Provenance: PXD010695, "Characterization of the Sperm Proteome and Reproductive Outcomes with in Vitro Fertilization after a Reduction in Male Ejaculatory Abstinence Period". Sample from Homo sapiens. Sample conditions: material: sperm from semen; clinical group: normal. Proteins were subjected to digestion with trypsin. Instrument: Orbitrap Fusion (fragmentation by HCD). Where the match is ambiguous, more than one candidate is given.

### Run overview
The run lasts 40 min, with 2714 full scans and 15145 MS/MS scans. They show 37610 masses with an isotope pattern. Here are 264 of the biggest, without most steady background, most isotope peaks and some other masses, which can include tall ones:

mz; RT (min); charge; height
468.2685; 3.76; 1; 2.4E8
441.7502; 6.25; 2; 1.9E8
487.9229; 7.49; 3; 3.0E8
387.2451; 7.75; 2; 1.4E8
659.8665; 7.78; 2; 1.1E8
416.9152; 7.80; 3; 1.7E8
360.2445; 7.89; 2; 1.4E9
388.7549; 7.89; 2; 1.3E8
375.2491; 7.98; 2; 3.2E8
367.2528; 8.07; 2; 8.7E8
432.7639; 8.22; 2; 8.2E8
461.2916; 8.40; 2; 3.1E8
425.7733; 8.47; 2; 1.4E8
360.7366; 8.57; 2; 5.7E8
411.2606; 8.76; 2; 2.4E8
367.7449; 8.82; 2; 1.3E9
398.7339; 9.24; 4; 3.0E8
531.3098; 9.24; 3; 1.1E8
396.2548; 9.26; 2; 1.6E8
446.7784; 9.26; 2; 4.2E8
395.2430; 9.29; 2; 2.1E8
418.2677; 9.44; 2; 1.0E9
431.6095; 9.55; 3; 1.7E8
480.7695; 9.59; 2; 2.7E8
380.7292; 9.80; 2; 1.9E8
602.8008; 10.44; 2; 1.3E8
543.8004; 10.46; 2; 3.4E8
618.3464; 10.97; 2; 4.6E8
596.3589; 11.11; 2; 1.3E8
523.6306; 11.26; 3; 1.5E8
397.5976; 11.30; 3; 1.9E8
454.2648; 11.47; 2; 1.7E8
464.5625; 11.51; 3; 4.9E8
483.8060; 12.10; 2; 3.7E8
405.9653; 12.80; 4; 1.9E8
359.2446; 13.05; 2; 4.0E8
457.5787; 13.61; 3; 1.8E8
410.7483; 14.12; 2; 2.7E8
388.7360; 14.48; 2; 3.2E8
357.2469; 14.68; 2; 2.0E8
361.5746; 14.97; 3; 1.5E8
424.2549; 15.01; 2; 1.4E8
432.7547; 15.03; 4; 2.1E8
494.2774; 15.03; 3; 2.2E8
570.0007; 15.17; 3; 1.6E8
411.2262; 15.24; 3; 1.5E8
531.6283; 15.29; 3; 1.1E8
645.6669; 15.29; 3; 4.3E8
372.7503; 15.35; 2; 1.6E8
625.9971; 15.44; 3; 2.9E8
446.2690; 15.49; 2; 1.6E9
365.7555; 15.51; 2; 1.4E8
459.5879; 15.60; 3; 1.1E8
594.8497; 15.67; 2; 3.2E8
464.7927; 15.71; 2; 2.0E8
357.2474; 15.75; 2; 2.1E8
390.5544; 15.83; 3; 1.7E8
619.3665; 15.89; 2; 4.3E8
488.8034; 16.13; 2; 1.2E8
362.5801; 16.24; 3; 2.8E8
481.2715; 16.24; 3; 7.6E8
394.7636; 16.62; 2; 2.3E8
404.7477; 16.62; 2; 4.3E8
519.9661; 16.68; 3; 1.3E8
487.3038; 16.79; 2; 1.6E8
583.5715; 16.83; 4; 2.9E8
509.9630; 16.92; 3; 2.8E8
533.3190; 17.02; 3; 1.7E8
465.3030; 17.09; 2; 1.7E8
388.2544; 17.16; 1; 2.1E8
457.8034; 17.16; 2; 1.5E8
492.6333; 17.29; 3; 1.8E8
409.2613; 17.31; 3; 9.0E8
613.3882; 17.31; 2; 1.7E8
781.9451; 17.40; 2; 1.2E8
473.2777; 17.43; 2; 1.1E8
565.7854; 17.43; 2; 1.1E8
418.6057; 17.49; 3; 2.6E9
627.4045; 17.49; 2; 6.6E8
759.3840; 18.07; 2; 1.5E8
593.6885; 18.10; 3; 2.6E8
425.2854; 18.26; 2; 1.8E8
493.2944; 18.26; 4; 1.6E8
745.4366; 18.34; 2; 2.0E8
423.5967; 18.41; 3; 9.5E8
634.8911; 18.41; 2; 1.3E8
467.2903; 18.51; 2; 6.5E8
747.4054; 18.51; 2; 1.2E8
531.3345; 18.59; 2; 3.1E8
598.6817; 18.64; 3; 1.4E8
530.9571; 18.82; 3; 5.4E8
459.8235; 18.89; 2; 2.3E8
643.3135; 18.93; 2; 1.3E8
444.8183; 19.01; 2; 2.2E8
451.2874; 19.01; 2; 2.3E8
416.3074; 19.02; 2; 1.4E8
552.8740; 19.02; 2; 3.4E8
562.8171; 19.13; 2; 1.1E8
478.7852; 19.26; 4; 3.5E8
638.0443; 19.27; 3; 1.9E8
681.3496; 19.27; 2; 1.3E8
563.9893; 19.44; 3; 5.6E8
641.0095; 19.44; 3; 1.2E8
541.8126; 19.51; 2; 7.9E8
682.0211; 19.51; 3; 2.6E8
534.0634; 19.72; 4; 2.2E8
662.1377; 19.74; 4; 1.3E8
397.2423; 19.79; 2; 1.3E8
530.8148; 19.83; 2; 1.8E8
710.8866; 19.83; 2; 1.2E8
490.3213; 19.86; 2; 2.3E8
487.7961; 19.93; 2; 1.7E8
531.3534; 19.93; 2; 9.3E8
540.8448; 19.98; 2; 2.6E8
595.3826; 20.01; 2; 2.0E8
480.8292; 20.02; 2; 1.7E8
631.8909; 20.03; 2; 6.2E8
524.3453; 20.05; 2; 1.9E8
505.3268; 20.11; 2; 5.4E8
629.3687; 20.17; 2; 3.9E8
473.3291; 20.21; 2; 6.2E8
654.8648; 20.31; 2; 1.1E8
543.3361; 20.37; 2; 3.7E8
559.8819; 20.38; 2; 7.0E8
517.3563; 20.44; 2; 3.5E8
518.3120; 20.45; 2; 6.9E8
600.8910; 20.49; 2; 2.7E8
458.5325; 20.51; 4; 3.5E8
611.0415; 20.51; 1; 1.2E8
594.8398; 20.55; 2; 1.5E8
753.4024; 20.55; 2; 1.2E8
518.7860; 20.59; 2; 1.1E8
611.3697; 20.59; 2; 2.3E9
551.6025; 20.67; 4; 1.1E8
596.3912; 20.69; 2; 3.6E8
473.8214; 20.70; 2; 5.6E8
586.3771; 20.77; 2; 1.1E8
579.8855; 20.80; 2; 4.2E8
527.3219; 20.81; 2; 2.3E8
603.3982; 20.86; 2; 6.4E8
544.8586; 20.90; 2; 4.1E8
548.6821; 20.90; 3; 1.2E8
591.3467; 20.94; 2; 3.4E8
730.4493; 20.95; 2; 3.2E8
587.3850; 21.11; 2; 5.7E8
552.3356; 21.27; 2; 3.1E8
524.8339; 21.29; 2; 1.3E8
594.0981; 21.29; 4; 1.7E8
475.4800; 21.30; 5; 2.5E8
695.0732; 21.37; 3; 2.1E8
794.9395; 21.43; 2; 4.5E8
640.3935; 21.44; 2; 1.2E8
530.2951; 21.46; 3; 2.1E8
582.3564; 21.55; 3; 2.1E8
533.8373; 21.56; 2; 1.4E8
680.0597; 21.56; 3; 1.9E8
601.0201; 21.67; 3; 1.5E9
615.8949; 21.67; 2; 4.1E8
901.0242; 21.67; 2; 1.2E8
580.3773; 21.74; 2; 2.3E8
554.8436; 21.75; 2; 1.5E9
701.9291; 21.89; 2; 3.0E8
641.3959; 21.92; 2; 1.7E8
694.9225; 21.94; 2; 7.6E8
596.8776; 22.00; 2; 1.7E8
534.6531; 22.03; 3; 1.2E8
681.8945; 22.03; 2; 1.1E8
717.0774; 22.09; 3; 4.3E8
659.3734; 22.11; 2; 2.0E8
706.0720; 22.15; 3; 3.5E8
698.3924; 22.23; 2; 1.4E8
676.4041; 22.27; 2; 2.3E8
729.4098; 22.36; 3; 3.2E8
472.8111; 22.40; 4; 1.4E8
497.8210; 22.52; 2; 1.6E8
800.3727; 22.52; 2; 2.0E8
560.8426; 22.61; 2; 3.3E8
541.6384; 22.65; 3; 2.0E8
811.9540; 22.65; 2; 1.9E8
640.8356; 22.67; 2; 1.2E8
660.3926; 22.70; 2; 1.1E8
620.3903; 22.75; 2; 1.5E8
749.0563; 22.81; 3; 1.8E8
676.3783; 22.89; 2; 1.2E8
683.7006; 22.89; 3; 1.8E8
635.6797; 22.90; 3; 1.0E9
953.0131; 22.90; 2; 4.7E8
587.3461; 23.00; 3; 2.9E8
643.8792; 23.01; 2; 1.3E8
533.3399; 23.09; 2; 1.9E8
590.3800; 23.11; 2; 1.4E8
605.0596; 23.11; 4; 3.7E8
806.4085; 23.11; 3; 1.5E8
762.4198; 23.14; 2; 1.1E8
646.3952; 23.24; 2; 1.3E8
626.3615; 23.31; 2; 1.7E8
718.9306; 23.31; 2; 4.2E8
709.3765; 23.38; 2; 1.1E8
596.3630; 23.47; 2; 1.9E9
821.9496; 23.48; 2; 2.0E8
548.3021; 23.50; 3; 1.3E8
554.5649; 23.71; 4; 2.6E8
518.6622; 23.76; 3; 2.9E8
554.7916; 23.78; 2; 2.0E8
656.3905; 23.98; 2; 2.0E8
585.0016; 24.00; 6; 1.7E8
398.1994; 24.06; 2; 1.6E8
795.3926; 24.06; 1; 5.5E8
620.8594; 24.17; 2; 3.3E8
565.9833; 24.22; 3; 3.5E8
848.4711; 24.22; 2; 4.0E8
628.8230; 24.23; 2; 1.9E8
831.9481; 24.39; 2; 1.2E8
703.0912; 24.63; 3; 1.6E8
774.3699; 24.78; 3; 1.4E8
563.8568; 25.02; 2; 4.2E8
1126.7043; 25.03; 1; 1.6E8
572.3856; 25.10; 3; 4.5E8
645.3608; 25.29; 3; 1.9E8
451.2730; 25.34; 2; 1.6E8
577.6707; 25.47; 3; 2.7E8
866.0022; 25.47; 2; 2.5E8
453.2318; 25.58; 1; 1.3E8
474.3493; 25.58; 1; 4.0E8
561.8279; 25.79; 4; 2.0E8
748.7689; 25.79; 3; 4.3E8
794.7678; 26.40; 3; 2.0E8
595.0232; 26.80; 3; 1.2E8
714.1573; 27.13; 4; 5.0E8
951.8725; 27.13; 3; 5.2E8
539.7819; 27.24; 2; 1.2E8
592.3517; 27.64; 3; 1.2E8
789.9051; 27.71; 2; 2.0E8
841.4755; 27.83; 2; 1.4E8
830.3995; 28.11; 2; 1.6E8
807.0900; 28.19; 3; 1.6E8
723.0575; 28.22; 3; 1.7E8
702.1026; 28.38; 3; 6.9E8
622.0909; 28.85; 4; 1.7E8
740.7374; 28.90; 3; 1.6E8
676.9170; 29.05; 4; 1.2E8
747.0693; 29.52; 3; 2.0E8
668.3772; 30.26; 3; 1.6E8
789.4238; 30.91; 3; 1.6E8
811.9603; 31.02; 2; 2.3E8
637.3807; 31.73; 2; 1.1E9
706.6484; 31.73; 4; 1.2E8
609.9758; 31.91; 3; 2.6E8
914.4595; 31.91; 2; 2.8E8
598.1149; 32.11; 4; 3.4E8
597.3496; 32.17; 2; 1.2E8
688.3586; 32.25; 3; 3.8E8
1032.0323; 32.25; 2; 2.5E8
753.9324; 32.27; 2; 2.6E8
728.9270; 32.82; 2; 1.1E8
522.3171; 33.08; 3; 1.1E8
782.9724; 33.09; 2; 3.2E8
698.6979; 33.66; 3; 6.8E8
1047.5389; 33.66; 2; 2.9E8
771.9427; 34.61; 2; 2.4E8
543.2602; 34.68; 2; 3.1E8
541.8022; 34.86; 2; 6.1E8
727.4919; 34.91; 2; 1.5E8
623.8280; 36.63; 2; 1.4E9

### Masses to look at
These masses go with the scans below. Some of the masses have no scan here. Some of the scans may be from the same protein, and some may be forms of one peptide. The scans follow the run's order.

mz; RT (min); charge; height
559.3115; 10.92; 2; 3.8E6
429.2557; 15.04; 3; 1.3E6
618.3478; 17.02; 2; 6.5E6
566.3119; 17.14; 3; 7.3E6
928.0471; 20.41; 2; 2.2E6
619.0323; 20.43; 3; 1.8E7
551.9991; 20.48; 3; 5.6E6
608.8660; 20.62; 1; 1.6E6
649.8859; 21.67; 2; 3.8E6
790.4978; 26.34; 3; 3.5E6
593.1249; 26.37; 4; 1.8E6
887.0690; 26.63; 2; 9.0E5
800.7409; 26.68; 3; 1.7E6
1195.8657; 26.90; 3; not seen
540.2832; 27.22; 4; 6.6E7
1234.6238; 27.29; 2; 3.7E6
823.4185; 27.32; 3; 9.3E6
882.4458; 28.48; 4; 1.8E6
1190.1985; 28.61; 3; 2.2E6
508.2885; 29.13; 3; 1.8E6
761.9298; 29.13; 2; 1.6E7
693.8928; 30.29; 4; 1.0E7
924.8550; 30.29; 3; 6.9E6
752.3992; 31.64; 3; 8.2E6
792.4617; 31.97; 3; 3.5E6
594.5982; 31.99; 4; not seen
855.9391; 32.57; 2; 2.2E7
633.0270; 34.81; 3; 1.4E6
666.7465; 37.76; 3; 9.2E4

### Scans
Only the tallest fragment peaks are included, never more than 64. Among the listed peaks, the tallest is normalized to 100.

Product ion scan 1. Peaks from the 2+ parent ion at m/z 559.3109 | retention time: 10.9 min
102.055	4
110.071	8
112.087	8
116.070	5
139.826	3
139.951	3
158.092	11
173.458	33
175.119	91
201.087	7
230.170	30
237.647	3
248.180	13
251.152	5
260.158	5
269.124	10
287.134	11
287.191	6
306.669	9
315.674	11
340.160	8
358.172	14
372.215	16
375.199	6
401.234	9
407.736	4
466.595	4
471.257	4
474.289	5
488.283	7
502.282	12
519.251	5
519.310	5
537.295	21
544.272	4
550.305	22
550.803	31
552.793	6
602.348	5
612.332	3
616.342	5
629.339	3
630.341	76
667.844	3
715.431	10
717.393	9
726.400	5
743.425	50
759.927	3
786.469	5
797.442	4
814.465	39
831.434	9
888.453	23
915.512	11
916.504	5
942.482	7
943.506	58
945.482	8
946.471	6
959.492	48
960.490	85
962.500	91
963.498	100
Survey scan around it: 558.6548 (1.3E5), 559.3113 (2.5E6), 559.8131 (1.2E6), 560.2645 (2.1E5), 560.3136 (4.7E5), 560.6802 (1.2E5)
Top candidate: (+229.16)-GNTQLAER, 99%
From: MYCBP-associated protein (MYCBPAP, Q8TBZ2)
Peak labels: 102.055 immonium E, 112.087 immonium R-NH3, 158.092 y1-NH3+, 175.119 y1+, 201.087 AE internal, 230.170 intact tag, 287.134 y2-NH3+, 287.191 b1+, 358.172 y3-NH3+, 375.199 y3+, 401.234 b2+, 471.257 y4-NH3+, 474.289 a3+, 488.283 y4+, 502.282 b3+, 550.305 precursor-H2O++, 550.803 precursor-NH3++, 602.348 a4+, 612.332 b4-H2O+, 616.342 y5+, 630.341 b4+, 715.431 a5+, 717.393 y6+, 726.400 b5-NH3+, 743.425 b5+, 786.469 a6+, 797.442 b6-NH3+, 814.465 b6+, 831.434 y7+, 915.512 a7+, 943.506 b7+

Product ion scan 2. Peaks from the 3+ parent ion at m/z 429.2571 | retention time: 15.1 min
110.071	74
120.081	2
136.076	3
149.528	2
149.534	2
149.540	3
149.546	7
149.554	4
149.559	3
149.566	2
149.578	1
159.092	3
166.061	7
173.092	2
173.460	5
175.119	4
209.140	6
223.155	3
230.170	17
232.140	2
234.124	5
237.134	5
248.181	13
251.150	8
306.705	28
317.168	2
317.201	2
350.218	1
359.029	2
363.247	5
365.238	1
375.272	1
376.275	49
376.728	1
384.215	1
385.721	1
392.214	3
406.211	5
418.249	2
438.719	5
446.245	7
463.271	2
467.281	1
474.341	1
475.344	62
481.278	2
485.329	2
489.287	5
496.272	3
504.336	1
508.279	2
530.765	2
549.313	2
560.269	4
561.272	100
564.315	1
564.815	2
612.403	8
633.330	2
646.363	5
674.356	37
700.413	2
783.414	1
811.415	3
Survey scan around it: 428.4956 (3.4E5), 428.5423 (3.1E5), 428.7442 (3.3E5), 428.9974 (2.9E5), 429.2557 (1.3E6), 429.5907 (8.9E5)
Top candidate: (+229.16)-SEDIHVK(+229.16), 98%
From: Intermembrane lipid transfer protein VPS13C (VPS13C, Q709C8)
Peak labels: 110.071 immonium H, 209.140 HV-CO internal, 223.155 IH-CO internal, 230.170 intact tag, 237.134 HV internal, 251.150 IH internal, 306.705 y3++, 317.201 b1+, 350.218 IHV internal, 363.247 y4++, 376.275 y1+, 406.211 b5++, 418.249 a2+, 446.245 b2+, 475.344 y2+, 561.272 b3+, 612.403 y3+, 646.363 a4+, 674.356 b4+, 811.415 b5+

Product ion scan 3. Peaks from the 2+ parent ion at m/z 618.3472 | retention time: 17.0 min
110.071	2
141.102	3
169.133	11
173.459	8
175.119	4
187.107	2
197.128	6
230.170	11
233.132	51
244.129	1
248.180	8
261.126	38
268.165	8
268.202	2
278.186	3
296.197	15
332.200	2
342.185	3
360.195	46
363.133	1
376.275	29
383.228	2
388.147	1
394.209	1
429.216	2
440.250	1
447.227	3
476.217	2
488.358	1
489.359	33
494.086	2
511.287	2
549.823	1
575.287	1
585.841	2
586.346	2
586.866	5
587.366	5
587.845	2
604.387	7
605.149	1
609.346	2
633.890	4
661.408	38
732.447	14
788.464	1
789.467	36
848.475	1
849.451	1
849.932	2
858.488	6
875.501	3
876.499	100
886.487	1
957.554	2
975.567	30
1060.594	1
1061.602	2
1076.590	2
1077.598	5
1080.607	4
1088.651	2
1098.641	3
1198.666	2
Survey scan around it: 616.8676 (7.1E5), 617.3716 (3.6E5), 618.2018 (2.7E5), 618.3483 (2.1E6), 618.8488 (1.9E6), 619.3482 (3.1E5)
Top candidate: M(+15.99)LVSGAGDIK(+229.16), 99%
From: T-complex protein 1 subunit zeta (CCT6A, P40227) (or a close relative)
Peak labels: 187.107 VS internal, 197.128 b2-CH4SO+, 230.170 intact tag, 233.132 a2+, 244.129 VSG internal, 261.126 b2+, 296.197 b3-CH4SO+, 332.200 a3+, 342.185 b3-H2O+, 360.195 b3+, 376.275 y1+, 383.228 b4-CH4SO+, 429.216 b4-H2O+, 440.250 b5-CH4SO+, 447.227 b4+, 489.359 y2+, 511.287 b6-CH4SO+, 575.287 b6+, 586.346 precursor-CH4SO++, 587.366 y3-NH3+, 604.387 y3+, 609.346 precursor-H2O++, 661.408 y4+, 732.447 y5+, 789.467 y6+, 858.488 y7-H2O+, 876.499 y7+, 957.554 y8-H2O+, 975.567 y8+, 1088.651 y9+

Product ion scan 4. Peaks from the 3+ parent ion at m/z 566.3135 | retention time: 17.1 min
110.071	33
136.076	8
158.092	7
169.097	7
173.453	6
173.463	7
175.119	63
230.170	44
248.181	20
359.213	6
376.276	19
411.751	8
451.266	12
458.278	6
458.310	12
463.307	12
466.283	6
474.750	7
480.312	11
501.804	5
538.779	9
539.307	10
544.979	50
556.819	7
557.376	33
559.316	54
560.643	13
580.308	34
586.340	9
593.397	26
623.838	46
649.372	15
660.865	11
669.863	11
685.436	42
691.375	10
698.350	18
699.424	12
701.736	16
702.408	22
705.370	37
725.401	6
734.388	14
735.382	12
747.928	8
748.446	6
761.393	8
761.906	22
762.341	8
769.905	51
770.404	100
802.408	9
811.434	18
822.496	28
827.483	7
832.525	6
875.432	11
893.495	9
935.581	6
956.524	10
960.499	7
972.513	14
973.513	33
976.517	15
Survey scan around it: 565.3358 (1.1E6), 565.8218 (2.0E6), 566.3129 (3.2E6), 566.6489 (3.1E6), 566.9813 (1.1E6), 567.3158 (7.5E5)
Top candidate: (+229.16)-M(+15.99)PC(+57.02)QLHQVIVAR, 99%
From: Calpain-2 catalytic subunit (CAPN2, P17655)
Peak labels: 110.071 immonium H, 158.092 y1-NH3+, 175.119 y1+, 230.170 intact tag, 411.751 y7++, 458.310 y4+, 544.979 precursor-CH4SO+++, 557.376 y5+, 660.865 y11++, 685.436 y6+, 698.350 b4-CH4SO+, 761.906 b11++, 762.341 b4+, 811.434 b5-CH4SO+, 822.496 y7+, 875.432 b5+, 935.581 y8+

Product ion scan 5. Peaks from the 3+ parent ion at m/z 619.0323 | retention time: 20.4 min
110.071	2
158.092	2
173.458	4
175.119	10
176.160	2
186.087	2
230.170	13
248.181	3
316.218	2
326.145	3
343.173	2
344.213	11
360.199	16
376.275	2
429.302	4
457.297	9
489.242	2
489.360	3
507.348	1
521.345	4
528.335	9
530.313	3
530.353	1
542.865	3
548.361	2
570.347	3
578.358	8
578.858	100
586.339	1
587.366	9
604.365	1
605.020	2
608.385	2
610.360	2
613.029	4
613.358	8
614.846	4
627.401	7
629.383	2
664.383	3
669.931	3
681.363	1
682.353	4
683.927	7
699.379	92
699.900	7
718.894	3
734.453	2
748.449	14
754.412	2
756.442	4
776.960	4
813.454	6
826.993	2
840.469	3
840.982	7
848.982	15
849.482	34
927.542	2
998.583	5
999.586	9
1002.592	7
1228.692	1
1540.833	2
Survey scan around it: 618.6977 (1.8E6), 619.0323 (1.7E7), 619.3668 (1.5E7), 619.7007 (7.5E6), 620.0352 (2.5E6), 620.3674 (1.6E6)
Top candidate: (+229.16)-NIAVGK(+229.16)DPLEGQR, 99%
From: AH receptor-interacting protein (AIP, O00170)
Peak labels: 158.092 y1-NH3+, 175.119 y1+, 186.087 GQ internal, 230.170 intact tag, 316.218 a1+, 343.173 y3-NH3+, 344.213 b1+, 360.199 y3+, 429.302 a2+, 457.297 b2+, 489.242 y4+, 521.345 b6++, 528.335 b3+, 530.313 GK(+229.16)D internal, 570.347 b7-NH3++, 578.858 b7++, 586.339 y8++, 613.029 precursor-H2O+++, 613.358 precursor-NH3+++, 614.846 y9++, 627.401 b4+, 629.383 VGK(+229.16)D internal, 664.383 y10++, 681.363 y6-H2O+, 682.353 y6-NH3+, 683.927 b9++, 699.379 y6+, 699.900 y11++, 748.449 b10++, 756.442 y12++, 776.960 b11++, 840.982 b12++, 1228.692 y9+

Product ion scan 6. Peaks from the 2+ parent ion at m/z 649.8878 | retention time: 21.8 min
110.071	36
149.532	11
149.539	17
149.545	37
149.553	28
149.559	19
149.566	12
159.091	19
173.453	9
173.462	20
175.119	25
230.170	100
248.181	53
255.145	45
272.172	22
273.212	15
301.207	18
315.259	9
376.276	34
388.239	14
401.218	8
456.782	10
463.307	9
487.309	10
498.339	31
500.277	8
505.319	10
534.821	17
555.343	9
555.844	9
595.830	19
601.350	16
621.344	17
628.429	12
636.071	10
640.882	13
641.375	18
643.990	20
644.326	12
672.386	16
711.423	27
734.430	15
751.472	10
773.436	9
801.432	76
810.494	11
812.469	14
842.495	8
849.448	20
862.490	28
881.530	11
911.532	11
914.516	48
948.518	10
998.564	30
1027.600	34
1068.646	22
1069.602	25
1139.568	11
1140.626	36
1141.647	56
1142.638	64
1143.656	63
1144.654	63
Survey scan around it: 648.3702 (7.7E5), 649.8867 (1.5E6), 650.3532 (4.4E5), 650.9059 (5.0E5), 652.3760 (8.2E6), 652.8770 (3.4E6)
Top candidate: (+229.16)-ASVNAELLPR, 99%
From: MYCBP-associated protein (MYCBPAP, Q8TBZ2)
Peak labels: 175.119 y1+, 230.170 intact tag, 255.145 y2-NH3+, 272.172 y2+, 273.212 a1+, 301.207 b1+, 388.239 b2+, 487.309 b3+, 498.339 y4+, 601.350 b4+, 640.882 precursor-H2O++, 641.375 precursor-NH3++, 672.386 b5+, 773.436 a6+, 801.432 b6+, 812.469 y7+, 911.532 y8+, 914.516 b7+, 998.564 y9+, 1027.600 b8+

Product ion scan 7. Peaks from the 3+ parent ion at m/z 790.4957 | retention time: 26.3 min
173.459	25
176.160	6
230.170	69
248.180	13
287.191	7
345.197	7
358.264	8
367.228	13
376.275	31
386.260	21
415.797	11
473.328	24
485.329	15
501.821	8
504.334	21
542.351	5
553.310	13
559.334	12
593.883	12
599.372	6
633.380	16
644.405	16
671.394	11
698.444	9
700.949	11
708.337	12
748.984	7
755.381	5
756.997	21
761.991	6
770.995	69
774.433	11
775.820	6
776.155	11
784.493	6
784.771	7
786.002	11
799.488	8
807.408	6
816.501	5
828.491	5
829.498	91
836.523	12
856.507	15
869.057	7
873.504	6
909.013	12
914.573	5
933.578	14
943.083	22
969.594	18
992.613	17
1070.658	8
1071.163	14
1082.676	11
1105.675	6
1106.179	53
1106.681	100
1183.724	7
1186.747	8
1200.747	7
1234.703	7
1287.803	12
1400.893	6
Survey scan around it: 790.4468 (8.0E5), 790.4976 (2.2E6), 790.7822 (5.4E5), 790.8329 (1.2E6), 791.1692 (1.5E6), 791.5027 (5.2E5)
Top candidate: (+229.16)-GVVGGVTGIITK(+229.16)PVEGAK(+229.16), 99%
From: Intermembrane lipid transfer protein VPS13C (VPS13C, Q709C8)
Peak labels: 230.170 intact tag, 287.191 b1+, 358.264 a2+, 376.275 y1+, 386.260 b2+, 485.329 b3+, 504.334 y3+, 542.351 b4+, 593.883 y7++, 599.372 b5+, 633.380 y4+, 644.405 y8++, 698.444 b6+, 700.949 y9++, 761.991 b12-H2O++, 770.995 b12++, 784.493 precursor-H2O+++, 786.002 y11++, 799.488 b7+, 829.498 y6+, 836.523 y12++, 856.507 b8+, 869.057 b14++, 914.573 y14++, 933.578 b15++, 943.083 y15++, 969.594 b9+, 992.613 y16++, 1082.676 b10+, 1183.724 b11+, 1186.747 y7+, 1287.803 y8+, 1400.893 y9+

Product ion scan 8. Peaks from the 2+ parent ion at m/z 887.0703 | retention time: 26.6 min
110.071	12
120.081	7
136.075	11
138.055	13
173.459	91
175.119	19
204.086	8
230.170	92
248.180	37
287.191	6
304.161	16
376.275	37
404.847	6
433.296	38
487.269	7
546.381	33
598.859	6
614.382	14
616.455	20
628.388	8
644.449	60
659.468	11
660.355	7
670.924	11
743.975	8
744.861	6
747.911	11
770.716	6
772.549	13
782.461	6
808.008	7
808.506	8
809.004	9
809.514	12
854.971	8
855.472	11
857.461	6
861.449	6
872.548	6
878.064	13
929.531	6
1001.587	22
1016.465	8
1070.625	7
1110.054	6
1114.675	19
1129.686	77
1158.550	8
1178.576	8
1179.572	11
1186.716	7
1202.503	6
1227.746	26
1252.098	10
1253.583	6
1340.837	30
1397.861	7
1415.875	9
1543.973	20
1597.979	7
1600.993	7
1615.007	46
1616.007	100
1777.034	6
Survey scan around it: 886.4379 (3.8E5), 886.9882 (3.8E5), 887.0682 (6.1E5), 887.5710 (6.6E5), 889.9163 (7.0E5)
Top candidate: (+229.16)-GK(+229.16)PMELIIGK(+229.16), 99%
From: AH receptor-interacting protein (AIP, O00170)
Peak labels: 230.170 intact tag, 287.191 b1+, 376.275 y1+, 433.296 y2+, 546.381 y3+, 614.382 b7++, 616.455 a2+, 644.449 b2+, 659.468 y4+, 670.924 b8++, 743.975 y9++, 772.549 y5+, 872.548 b4+, 878.064 precursor-H2O++, 1001.587 b5+, 1114.675 b6+, 1129.686 y8+, 1227.746 b7+, 1340.837 b8+, 1397.861 b9+

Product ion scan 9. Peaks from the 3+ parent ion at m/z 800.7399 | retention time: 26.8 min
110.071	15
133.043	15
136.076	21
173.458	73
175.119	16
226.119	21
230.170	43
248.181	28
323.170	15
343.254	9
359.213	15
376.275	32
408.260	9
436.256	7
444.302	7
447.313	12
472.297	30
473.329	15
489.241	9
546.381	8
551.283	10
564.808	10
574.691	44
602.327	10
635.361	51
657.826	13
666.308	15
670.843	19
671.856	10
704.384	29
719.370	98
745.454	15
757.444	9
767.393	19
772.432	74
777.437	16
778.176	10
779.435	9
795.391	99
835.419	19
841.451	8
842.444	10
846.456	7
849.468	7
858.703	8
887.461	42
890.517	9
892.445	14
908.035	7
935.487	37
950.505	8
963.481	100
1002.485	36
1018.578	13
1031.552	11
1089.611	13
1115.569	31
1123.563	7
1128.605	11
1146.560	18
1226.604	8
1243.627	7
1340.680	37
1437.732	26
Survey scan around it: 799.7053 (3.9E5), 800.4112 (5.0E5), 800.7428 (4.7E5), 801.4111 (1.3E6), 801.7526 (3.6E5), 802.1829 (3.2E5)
Top candidate: (+229.16)-EIYC(+57.02)PAPPQIDN(+0.98)GIIQGER, 99%
From: Complement decay-accelerating factor (CD55, P08174)
Peak labels: 133.043 immonium C(cam), 136.076 immonium Y, 175.119 y1+, 226.119 PQ internal, 230.170 intact tag, 323.170 PPQ internal, 359.213 b1+, 436.256 PPQI internal, 444.302 a2+, 472.297 b2+, 489.241 y4+, 551.283 PPQID internal, 602.327 y5+, 635.361 b3+, 666.308 PPQIDN(+0.98) internal, 670.843 y12++, 719.370 y13++, 767.393 a4+, 772.432 y7+, 795.391 b4+, 887.461 y8+, 892.445 b5+, 935.487 a6+, 963.481 b6+, 1002.485 y9+, 1115.569 y10+, 1226.604 y11-NH3+, 1243.627 y11+, 1340.680 y12+, 1437.732 y13+

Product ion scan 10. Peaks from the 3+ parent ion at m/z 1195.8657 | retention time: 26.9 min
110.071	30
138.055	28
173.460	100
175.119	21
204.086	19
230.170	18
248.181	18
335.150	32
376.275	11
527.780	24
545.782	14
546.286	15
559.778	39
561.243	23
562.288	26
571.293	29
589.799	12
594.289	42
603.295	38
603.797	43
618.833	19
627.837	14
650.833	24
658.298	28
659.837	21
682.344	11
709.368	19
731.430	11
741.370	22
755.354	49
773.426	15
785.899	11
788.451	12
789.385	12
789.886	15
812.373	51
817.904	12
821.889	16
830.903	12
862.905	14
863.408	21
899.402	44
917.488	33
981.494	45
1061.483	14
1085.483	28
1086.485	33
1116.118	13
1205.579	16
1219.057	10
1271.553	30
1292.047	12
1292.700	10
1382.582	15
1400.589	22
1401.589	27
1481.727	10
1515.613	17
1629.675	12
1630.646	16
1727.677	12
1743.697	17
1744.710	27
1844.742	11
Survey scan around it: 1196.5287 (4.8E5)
Top candidate: (+229.16)-GFTM(+15.99)IGEHSIYC(+57.02)TVNNDEGEWSGPPPEC(+57.02)R as its M+1 isotope, 95%
From: Complement decay-accelerating factor (CD55, P08174)
Peak labels: 110.071 immonium H, 175.119 y1+, 230.170 intact tag, 335.150 y2+, 559.778 b8++, 561.243 y4+, 594.289 b9-H2O++, 603.295 b9++, 603.797 b9++ M+1, 650.833 b10-H2O++, 658.298 y5+, 659.837 b10++, 682.344 b4+, 731.430 b5-CH4SO+, 741.370 b11++, 755.354 y6+, 788.451 b6-CH4SO+, 812.373 y7+, 862.905 b13-H2O++, 863.408 b13-H2O++ M+1, 899.402 y8+, 917.488 b7-CH4SO+, 981.494 b7+, 1085.483 y9+, 1086.485 y9+ M+1, 1205.579 b9+, 1271.553 y11+, 1382.582 y12-H2O+, 1400.589 y12+, 1401.589 y12+ M+1, 1481.727 b11+, 1515.613 y13+, 1629.675 y14+, 1743.697 y15+, 1744.710 y15+ M+1

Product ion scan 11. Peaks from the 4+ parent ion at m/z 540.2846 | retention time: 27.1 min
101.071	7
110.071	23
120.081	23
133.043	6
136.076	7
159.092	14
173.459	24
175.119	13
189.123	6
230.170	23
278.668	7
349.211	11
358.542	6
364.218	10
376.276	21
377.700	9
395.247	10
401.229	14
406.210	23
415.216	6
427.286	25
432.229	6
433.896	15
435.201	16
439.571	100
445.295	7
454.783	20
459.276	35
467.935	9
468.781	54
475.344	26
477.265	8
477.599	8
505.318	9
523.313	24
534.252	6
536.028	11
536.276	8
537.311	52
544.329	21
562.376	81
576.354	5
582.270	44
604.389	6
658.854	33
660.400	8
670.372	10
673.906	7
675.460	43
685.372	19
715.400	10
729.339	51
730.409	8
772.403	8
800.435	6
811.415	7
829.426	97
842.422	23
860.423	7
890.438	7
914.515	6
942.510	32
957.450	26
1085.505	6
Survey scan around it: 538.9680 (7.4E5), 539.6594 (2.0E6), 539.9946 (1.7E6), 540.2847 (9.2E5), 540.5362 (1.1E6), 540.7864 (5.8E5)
Top candidate: (+229.16)-SDK(+229.16)FHQDLFFMER, 99%
From: Dynein axonemal intermediate chain 4 (DNAI4, Q5VTH9)
Peak labels: 101.071 immonium Q, 110.071 immonium H, 120.081 immonium F, 175.119 y1+, 230.170 intact tag, 358.542 b5+++, 395.247 b3++, 401.229 b6+++, 432.229 b2+, 435.201 y3+, 439.571 b7+++, 468.781 b4++, 477.265 b8+++, 477.599 b8+++ M+1, 534.252 y8-H2O++, 536.028 precursor-NH3++++, 536.276 precursor-NH3++++ M+1, 537.311 b5++, 582.270 y4+, 658.854 b7++, 715.400 b8++, 729.339 y5+, 842.422 y6+, 957.450 y7+, 1085.505 y8+
Likely also present: (+229.16)-ASAPESGLLSK(+229.16)V [z=3] - 459.276 b3+, 475.344 y2+, 562.376 y3+, 675.460 y4+, 685.372 b5+, 772.403 b6+, 829.426 b7+, 942.510 b8+

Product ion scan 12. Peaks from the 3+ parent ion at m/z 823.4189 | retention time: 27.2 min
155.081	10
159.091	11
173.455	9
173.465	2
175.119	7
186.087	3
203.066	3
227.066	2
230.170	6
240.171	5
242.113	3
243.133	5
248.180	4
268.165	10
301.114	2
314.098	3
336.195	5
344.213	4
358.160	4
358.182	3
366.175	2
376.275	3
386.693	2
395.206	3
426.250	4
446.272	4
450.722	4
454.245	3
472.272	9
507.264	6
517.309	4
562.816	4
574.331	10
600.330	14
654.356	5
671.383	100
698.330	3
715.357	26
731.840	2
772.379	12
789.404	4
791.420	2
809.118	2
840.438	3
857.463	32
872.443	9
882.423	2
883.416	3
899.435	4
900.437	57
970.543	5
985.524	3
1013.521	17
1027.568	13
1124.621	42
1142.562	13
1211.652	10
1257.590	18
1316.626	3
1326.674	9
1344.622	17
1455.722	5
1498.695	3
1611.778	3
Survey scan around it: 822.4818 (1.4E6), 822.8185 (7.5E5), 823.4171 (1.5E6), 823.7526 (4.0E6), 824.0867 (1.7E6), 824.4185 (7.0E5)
Top candidate: (+229.16)-NQQDGQLEDSPGLWPGAGTIR, 99%
From: Mannose-1-phosphate guanylyltransferase regulatory subunit alpha (GMPPA, Q96IJ6)
Peak labels: 155.081 PG internal, 159.091 immonium W, 175.119 y1+, 186.087 GQ internal, 203.066 DS internal, 230.170 intact tag, 242.113 SPG internal, 243.133 LE internal, 268.165 PGL internal, 301.114 QDG internal, 336.195 y7++, 344.213 b1+, 358.160 LED internal, 446.272 y4+, 454.245 PGLW internal, 472.272 b2+, 517.309 y5+, 562.816 y11++, 574.331 y6+, 600.330 b3+, 654.356 y7-NH3+, 671.383 y7+, 698.330 b4-NH3+, 715.357 b4+, 772.379 b5+, 840.438 y8-NH3+, 857.463 y8+, 872.443 a6+, 882.423 b6-H2O+, 883.416 b6-NH3+, 900.437 b6+, 970.543 y9+, 985.524 a7+, 1013.521 b7+, 1027.568 y10+, 1124.621 y11+, 1142.562 b8+, 1211.652 y12+, 1257.590 b9+, 1316.626 a10+, 1326.674 y13+, 1344.622 b10+, 1455.722 y14+, 1498.695 b12+, 1611.778 b13+

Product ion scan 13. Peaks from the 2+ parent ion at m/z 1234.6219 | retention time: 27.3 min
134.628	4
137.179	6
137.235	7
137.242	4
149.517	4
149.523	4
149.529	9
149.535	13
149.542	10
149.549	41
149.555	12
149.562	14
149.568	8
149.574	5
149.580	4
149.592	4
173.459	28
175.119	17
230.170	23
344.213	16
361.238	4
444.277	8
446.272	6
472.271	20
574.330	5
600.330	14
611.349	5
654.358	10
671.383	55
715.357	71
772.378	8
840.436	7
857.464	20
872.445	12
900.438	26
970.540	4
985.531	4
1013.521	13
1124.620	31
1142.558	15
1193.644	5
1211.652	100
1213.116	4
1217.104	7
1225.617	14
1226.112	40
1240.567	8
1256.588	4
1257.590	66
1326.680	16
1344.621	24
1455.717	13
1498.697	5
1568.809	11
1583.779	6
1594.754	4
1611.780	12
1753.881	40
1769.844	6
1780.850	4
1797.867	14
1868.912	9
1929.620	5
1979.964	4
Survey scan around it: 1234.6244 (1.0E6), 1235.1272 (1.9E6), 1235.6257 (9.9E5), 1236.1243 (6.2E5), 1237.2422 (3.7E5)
Same neutral mass as scan 12, in a different charge state and at about the same time. Shared peaks include scan 12's y6+, y7+, y8+, y9+, y11+, y12+, y13+ and y14+.
Top candidate: (+229.16)-NQQDGQLEDSPGLWPGAGTIR, 99%
From: Mannose-1-phosphate guanylyltransferase regulatory subunit alpha (GMPPA, Q96IJ6)
Peak labels: 175.119 y1+, 230.170 intact tag, 344.213 b1+, 444.277 a2+, 446.272 y4+, 472.271 b2+, 574.330 y6+, 600.330 b3+, 654.358 y7-NH3+, 671.383 y7+, 715.357 b4+, 772.378 b5+, 840.436 y8-NH3+, 857.464 y8+, 872.445 a6+, 900.438 b6+, 970.540 y9+, 985.531 a7+, 1013.521 b7+, 1124.620 y11+, 1142.558 b8+, 1193.644 y12-H2O+, 1211.652 y12+, 1225.617 precursor-H2O++, 1226.112 precursor-NH3++, 1240.567 b9-NH3+, 1257.590 b9+, 1326.680 y13+, 1344.621 b10+, 1455.717 y14+, 1498.697 b12+, 1568.809 y15+, 1583.779 a13+, 1594.754 b13-NH3+, 1611.780 b13+, 1753.881 y17+, 1797.867 b14+, 1868.912 y18+

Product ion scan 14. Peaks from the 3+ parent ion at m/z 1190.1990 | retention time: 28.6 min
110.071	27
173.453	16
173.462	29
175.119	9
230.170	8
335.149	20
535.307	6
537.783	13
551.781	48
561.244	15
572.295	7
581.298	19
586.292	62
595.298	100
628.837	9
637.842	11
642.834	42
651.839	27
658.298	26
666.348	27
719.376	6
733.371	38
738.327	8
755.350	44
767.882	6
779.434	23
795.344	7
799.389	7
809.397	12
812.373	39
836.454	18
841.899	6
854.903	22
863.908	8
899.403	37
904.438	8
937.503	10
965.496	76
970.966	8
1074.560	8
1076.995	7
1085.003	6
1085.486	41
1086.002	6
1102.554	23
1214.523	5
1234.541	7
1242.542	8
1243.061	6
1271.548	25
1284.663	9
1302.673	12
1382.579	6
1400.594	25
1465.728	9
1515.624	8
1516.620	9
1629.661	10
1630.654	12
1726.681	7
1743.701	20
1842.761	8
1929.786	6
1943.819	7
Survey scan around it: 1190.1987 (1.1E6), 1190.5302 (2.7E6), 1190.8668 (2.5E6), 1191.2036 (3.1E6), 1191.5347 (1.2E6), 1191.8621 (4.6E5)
Top candidate: (+229.16)-GFTMIGEHSIYC(+57.02)TVNNDEGEWSGPPPEC(+57.02)R, 99%
From: Complement decay-accelerating factor (CD55, P08174)
Peak labels: 110.071 immonium H, 175.119 y1+, 230.170 intact tag, 335.149 y2+, 535.307 b3+, 551.781 b8++, 561.244 y4+, 586.292 b9-H2O++, 595.298 b9++, 642.834 b10-H2O++, 651.839 b10++, 658.298 y5+, 666.348 b4+, 733.371 b11++, 738.327 y6-NH3+, 755.350 y6+, 779.434 b5+, 795.344 y7-NH3+, 812.373 y7+, 836.454 b6+, 854.903 b13-H2O++, 863.908 b13++, 899.403 y8+, 904.438 b14-H2O++, 937.503 a7+, 965.496 b7+, 1074.560 a8+, 1085.003 b17++, 1085.486 y9+, 1102.554 b8+, 1214.523 y10+, 1271.548 y11+, 1284.663 b10-H2O+, 1302.673 b10+, 1382.579 y12-H2O+, 1400.594 y12+, 1465.728 b11+, 1515.624 y13+, 1516.620 y13+ M+1, 1629.661 y14+, 1630.654 y14+ M+1, 1726.681 y15-NH3+, 1743.701 y15+, 1842.761 y16+, 1943.819 y17+

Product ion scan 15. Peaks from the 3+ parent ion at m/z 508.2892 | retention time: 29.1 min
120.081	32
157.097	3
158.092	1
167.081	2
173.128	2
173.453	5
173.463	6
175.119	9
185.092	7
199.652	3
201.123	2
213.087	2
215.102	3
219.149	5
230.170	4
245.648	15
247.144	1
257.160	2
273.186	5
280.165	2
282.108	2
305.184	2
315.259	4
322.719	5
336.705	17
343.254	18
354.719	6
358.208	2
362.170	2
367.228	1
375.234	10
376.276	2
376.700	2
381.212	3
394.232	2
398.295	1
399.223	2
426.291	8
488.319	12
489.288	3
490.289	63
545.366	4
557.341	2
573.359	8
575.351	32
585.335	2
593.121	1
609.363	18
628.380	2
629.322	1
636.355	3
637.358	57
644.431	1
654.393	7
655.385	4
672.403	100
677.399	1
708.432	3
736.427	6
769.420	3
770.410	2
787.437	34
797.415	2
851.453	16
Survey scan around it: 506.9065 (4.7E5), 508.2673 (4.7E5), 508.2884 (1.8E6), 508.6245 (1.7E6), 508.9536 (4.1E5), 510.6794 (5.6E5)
Top candidate: (+229.16)-IM(+15.99)FVDPSLTVR, 99%
From: Anterior gradient protein 2 homolog (AGR2, O95994) (or a close relative)
Peak labels: 120.081 immonium F, 157.097 PS-CO internal, 158.092 y1-NH3+, 167.081 PS-H2O internal, 173.128 SL-CO internal, 175.119 y1+, 185.092 PS internal, 201.123 SL internal, 213.087 DP internal, 215.102 VD internal, 219.149 FV-CO internal, 230.170 intact tag, 247.144 FV internal, 257.160 y2-NH3+, 315.259 a1+, 336.705 y6++, 343.254 b1+, 358.208 y3-NH3+, 362.170 FVD internal, 375.234 y3+, 399.223 PSLT internal, 426.291 b2-CH4SO+, 488.319 y4+, 490.289 b2+, 557.341 y5-H2O+, 573.359 b3-CH4SO+, 575.351 y5+, 609.363 a3+, 637.358 b3+, 654.393 y6-H2O+, 672.403 y6+, 708.432 a4+, 736.427 b4+, 769.420 y7-H2O+, 770.410 y7-NH3+, 787.437 y7+, 851.453 b5+

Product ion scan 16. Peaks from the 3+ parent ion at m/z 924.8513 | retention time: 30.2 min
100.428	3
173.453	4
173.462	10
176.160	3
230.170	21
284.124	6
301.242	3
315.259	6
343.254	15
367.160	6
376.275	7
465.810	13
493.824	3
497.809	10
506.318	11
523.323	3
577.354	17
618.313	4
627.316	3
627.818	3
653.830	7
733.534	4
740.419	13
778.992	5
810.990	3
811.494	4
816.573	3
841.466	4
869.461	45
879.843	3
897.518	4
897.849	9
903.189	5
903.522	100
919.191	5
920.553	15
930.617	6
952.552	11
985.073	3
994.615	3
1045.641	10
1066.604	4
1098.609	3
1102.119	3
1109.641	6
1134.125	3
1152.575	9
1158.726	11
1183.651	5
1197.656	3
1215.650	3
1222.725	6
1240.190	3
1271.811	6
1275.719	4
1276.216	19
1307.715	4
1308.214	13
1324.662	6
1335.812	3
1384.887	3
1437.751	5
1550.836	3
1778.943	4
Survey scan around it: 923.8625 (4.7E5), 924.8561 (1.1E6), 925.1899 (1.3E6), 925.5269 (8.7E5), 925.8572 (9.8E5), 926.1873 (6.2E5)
Top candidate: (+229.16)-LYAYEPADTALLLDNM(+15.99)K(+229.16)K(+229.16), 99%
From: Anterior gradient protein 2 homolog (AGR2, O95994)
Peak labels: 230.170 intact tag, 284.124 PAD internal, 315.259 a1+, 343.254 b1+, 376.275 y1+, 465.810 y4-CH4SO++, 497.809 y4++, 506.318 b2+, 577.354 b3+, 733.534 y2+, 740.419 b4+, 778.992 y10-CH4SO++, 810.990 y10++, 811.494 y10++ M+1, 816.573 y3-CH4SO+, 841.466 a5+, 869.461 b5+, 903.522 precursor-CH4SO+++, 920.553 y13-CH4SO++, 930.617 y4-CH4SO+, 952.552 y13++, 994.615 y4+, 1045.641 y5-CH4SO+, 1066.604 y15-CH4SO++, 1098.609 y15++, 1102.119 y16-CH4SO++, 1109.641 y5+, 1134.125 y16++, 1152.575 b8+, 1158.726 y6-CH4SO+, 1183.651 y17-CH4SO++, 1215.650 y17++, 1222.725 y6+, 1271.811 y7-CH4SO+, 1324.662 b10+, 1335.812 y7+, 1384.887 y8-CH4SO+, 1437.751 b11+, 1550.836 b12+, 1778.943 b14+

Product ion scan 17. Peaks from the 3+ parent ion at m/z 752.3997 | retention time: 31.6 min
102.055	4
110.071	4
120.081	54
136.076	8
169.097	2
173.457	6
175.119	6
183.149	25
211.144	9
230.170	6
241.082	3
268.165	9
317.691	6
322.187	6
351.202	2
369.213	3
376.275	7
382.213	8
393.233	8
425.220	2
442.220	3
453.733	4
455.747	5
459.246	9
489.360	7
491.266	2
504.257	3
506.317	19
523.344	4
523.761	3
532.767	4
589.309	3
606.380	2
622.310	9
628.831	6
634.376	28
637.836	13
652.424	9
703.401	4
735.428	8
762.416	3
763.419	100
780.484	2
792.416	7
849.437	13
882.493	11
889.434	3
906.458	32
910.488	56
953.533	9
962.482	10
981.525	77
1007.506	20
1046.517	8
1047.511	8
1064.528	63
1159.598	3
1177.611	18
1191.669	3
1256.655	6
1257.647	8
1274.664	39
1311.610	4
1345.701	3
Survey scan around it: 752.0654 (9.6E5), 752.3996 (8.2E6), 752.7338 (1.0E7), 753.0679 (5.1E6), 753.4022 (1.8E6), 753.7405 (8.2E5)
Top candidate: (+229.16)-YLQEFAPLGTGGGLYHFR, 99%
From: Mannose-1-phosphate guanylyltransferase regulatory subunit alpha (GMPPA, Q96IJ6)
Peak labels: 102.055 immonium E, 110.071 immonium H, 120.081 immonium F, 136.076 immonium Y, 169.097 AP internal, 175.119 y1+, 183.149 PL-CO internal, 211.144 PL internal, 230.170 intact tag, 268.165 PLG internal, 322.187 y2+, 369.213 PLGT internal, 393.233 b1+, 425.220 y7++, 442.220 y3-NH3+, 453.733 y8++, 459.246 y3+, 504.257 y9++, 506.317 b2+, 523.761 y10-H2O++, 532.767 y10++, 589.309 y11++, 606.380 a3+, 622.310 y4+, 628.831 y12-H2O++, 634.376 b3+, 637.836 y12++, 735.428 a4+, 763.419 b4+, 792.416 y6+, 849.437 y7+, 882.493 a5+, 889.434 y8-NH3+, 906.458 y8+, 910.488 b5+, 953.533 a6+, 981.525 b6+, 1007.506 y9+, 1046.517 y10-H2O+, 1047.511 y10-H2O+ M+1, 1064.528 y10+, 1159.598 y11-H2O+, 1177.611 y11+, 1191.669 b8+, 1256.655 y12-H2O+, 1257.647 y12-NH3+, 1274.664 y12+, 1345.701 y13+

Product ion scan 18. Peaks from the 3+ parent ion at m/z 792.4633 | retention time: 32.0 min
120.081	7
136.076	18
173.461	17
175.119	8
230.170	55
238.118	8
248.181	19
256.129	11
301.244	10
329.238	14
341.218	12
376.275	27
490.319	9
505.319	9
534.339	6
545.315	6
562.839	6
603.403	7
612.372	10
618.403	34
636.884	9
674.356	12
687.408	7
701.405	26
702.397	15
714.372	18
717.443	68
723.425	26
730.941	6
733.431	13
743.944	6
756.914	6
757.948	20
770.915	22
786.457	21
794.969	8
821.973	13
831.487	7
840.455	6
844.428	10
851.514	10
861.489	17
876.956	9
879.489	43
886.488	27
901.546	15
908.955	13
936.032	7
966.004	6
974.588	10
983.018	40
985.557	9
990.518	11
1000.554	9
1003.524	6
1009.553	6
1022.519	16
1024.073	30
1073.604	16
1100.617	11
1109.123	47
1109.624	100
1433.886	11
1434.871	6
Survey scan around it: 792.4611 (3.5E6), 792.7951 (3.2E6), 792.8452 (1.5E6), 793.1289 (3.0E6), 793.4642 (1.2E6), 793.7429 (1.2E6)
Top candidate: (+229.16)-VSEEIQK(+229.16)EIQDLEK(+229.16), 99%
From: Intermembrane lipid transfer protein VPS13C (VPS13C, Q709C8)
Peak labels: 230.170 intact tag, 301.244 a1+, 329.238 b1+, 376.275 y1+, 505.319 y2+, 545.315 b3+, 618.403 y3+, 636.884 b7++, 674.356 b4+, 701.405 b8++, 730.941 y8++, 733.431 y4+, 757.948 b9++, 786.457 precursor-H2O+++, 794.969 y9++, 821.973 b10++, 851.514 y10++, 861.489 y5+, 879.489 b11++, 936.032 b12++, 1000.554 b13++, 1024.073 y13++

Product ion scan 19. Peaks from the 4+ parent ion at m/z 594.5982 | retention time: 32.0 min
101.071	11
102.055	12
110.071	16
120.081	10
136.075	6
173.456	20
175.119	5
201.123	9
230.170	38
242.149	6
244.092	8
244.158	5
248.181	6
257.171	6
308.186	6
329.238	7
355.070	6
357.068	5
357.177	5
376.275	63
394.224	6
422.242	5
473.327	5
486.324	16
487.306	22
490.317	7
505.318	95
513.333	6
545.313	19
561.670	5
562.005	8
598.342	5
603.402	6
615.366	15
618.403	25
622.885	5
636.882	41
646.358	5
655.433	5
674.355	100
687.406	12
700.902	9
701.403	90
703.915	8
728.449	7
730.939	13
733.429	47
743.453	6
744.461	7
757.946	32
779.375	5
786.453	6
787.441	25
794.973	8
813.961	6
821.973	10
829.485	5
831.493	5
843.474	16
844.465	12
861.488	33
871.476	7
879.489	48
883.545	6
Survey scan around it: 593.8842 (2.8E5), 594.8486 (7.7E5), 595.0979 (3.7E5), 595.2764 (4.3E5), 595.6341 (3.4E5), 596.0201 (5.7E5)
Same neutral mass as scan 18, at another charge and at about the same time. Recurring here: that scan's b11++, y1+, y2+, y3+, y4+, y5+, y8++ and y9++.
Top candidate: (+229.16)-VSEEIQK(+229.16)EIQDLEK(+229.16), 99%
From: Intermembrane lipid transfer protein VPS13C (VPS13C, Q709C8)
Peak labels: 101.071 immonium Q, 102.055 immonium E, 230.170 intact tag, 242.149 IQ internal, 244.092 QD internal, 244.158 y2-H2O++, 329.238 b1+, 357.177 IQD internal, 376.275 y1+, 422.242 y5-H2O++, 486.324 QK(+229.16) internal, 487.306 y2-H2O+, 505.318 y2+, 545.313 b3+, 615.366 QK(+229.16)E internal, 618.403 y3+, 636.882 b7++, 646.358 a4+, 674.355 b4+, 701.403 b8++, 728.449 EIQK(+229.16) internal, 730.939 y8++, 733.429 y4+, 757.946 b9++, 786.453 y9-NH3++, 787.441 b5+, 794.973 y9++, 821.973 b10++, 843.474 y5-H2O+, 844.465 y5-NH3+, 861.488 y5+, 879.489 b11++

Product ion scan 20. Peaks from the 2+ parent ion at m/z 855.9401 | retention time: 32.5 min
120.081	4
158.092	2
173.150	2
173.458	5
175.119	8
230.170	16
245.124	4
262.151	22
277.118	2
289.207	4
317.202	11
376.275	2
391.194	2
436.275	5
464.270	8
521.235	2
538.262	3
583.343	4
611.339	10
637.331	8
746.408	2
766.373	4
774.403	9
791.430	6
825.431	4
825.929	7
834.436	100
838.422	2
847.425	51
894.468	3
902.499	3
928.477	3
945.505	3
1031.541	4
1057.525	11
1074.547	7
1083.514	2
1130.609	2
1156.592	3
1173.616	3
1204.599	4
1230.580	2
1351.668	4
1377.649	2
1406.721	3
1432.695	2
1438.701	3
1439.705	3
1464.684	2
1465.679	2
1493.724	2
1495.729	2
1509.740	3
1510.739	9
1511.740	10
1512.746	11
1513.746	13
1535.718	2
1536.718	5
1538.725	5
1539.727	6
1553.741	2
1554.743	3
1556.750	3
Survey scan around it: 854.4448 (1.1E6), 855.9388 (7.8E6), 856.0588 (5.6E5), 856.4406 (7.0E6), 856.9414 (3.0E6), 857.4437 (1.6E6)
Top candidate: unknown

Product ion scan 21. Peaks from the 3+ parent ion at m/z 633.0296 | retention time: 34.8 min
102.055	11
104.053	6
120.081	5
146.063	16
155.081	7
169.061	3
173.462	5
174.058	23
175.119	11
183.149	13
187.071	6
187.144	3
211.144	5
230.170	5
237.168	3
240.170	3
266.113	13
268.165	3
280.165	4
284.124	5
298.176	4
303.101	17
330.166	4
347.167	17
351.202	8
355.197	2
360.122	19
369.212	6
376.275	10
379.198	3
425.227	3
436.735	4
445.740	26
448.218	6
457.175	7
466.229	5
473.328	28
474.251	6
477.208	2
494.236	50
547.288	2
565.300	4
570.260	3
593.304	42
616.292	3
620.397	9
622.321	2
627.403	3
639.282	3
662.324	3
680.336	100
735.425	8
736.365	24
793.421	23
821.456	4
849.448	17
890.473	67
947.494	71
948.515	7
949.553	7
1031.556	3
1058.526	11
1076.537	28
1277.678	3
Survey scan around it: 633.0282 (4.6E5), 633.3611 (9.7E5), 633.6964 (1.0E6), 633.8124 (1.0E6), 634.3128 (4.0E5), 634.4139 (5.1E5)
Top candidate: (+229.16)-MGFGNLVTLDFPK(+229.16), 99%
From: Serine/threonine-protein kinase TAO3 (TAOK3, Q9H2K8)
Peak labels: 104.053 immonium M, 120.081 immonium F, 230.170 intact tag, 237.168 y2++, 376.275 y1+, 473.328 y2+, 547.288 b3-H2O+, 565.300 b3+, 620.397 y3+, 622.321 b4+, 735.425 y4+, 736.365 b5+, 821.456 a6+, 849.448 b6+, 948.515 b7+, 949.553 y6+, 1031.556 b8-H2O+, 1277.678 b10+

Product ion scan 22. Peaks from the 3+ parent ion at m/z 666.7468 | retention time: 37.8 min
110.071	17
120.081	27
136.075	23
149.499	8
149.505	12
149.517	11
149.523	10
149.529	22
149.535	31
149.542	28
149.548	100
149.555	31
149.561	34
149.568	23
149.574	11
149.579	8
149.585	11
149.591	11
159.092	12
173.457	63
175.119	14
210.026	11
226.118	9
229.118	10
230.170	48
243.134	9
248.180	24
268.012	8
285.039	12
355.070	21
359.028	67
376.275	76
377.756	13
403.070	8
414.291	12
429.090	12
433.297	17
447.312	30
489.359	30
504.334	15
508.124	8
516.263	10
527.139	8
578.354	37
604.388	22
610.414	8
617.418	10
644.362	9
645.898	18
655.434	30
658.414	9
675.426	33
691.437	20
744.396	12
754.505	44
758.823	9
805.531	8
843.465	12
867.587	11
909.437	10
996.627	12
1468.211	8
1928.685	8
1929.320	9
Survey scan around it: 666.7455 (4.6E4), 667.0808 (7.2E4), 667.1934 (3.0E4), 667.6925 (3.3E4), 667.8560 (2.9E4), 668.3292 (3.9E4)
Top candidate: (+229.16)-ALIQVLELDVADIK(+229.16), 99%
From: TELO2-interacting protein 1 homolog (TTI1, O43156)
Peak labels: 230.170 intact tag, 376.275 y1+, 414.291 b2+, 489.359 y2+, 604.388 y3+, 655.434 b4+, 675.426 y4+, 754.505 b5+, 867.587 b6+, 996.627 b7+

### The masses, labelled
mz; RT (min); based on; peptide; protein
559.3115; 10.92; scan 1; (+229.16)-GNTQLAER; MYCBPAP
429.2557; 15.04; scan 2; (+229.16)-SEDIHVK(+229.16); VPS13C
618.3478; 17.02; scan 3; M(+15.99)LVSGAGDIK(+229.16); CCT6A (or a close relative)
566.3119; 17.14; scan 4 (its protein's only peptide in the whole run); (+229.16)-M(+15.99)PC(+57.02)QLHQVIVAR; CAPN2 (rests on one peptide)
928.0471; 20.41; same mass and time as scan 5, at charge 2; (+229.16)-NIAVGK(+229.16)DPLEGQR; AIP
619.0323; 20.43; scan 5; (+229.16)-NIAVGK(+229.16)DPLEGQR; AIP
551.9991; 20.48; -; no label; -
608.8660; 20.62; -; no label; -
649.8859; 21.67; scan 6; (+229.16)-ASVNAELLPR; MYCBPAP
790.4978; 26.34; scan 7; (+229.16)-GVVGGVTGIITK(+229.16)PVEGAK(+229.16); VPS13C
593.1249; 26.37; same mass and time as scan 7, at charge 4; (+229.16)-GVVGGVTGIITK(+229.16)PVEGAK(+229.16); VPS13C
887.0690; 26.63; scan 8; (+229.16)-GK(+229.16)PMELIIGK(+229.16); AIP
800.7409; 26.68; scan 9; (+229.16)-EIYC(+57.02)PAPPQIDN(+0.98)GIIQGER; CD55
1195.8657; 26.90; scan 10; (+229.16)-GFTM(+15.99)IGEHSIYC(+57.02)TVNNDEGEWSGPPPEC(+57.02)R as its M+1 isotope; CD55
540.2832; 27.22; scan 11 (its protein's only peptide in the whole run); (+229.16)-SDK(+229.16)FHQDLFFMER; DNAI4 (rests on one peptide)
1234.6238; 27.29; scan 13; (+229.16)-NQQDGQLEDSPGLWPGAGTIR; GMPPA
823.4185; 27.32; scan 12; (+229.16)-NQQDGQLEDSPGLWPGAGTIR; GMPPA
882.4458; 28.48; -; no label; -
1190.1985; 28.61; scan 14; (+229.16)-GFTMIGEHSIYC(+57.02)TVNNDEGEWSGPPPEC(+57.02)R; CD55
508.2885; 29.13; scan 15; (+229.16)-IM(+15.99)FVDPSLTVR; AGR2 (or a close relative)
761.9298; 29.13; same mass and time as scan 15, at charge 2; (+229.16)-IM(+15.99)FVDPSLTVR; AGR2 (or a close relative)
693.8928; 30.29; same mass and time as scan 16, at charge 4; (+229.16)-LYAYEPADTALLLDNM(+15.99)K(+229.16)K(+229.16); AGR2
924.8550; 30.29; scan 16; (+229.16)-LYAYEPADTALLLDNM(+15.99)K(+229.16)K(+229.16); AGR2
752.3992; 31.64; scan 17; (+229.16)-YLQEFAPLGTGGGLYHFR; GMPPA
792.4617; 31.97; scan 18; (+229.16)-VSEEIQK(+229.16)EIQDLEK(+229.16); VPS13C
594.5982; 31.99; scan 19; (+229.16)-VSEEIQK(+229.16)EIQDLEK(+229.16); VPS13C
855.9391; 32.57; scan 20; no label; -
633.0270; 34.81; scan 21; (+229.16)-MGFGNLVTLDFPK(+229.16); TAOK3
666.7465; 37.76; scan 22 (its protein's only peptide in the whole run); (+229.16)-ALIQVLELDVADIK(+229.16); TTI1 (rests on one peptide)

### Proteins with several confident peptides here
- Scans 1 and 6: 2 peptides of MYCBP-associated protein (MYCBPAP, Q8TBZ2). These scans cover residues 196-203 and 681-690 of its 984 residues.
- Scans 2, 7, 18 and 19: 3 peptides of Intermembrane lipid transfer protein VPS13C (VPS13C, Q709C8). These scans cover residues 421-434, 2786-2792 and 3527-3544 of its 3753 residues.
- Scans 5 and 8: 2 peptides of AH receptor-interacting protein (AIP, O00170). These scans cover residues 57-66 and 107-119 of its 330 residues.
- Scans 9, 10 and 14: 2 peptides of Complement decay-accelerating factor (CD55, P08174). These scans cover residues 222-240 and 256-284 of its 381 residues.
- Scans 12, 13 and 17: 2 peptides of Mannose-1-phosphate guanylyltransferase regulatory subunit alpha (GMPPA, Q96IJ6). These scans cover residues 82-99 and 201-221 of its 420 residues.
- Scans 15 and 16: 2 peptides of Anterior gradient protein 2 homolog (AGR2, O95994). These scans cover residues 128-138 and 149-166 of its 175 residues. 1 of the peptides could also come from a close relative.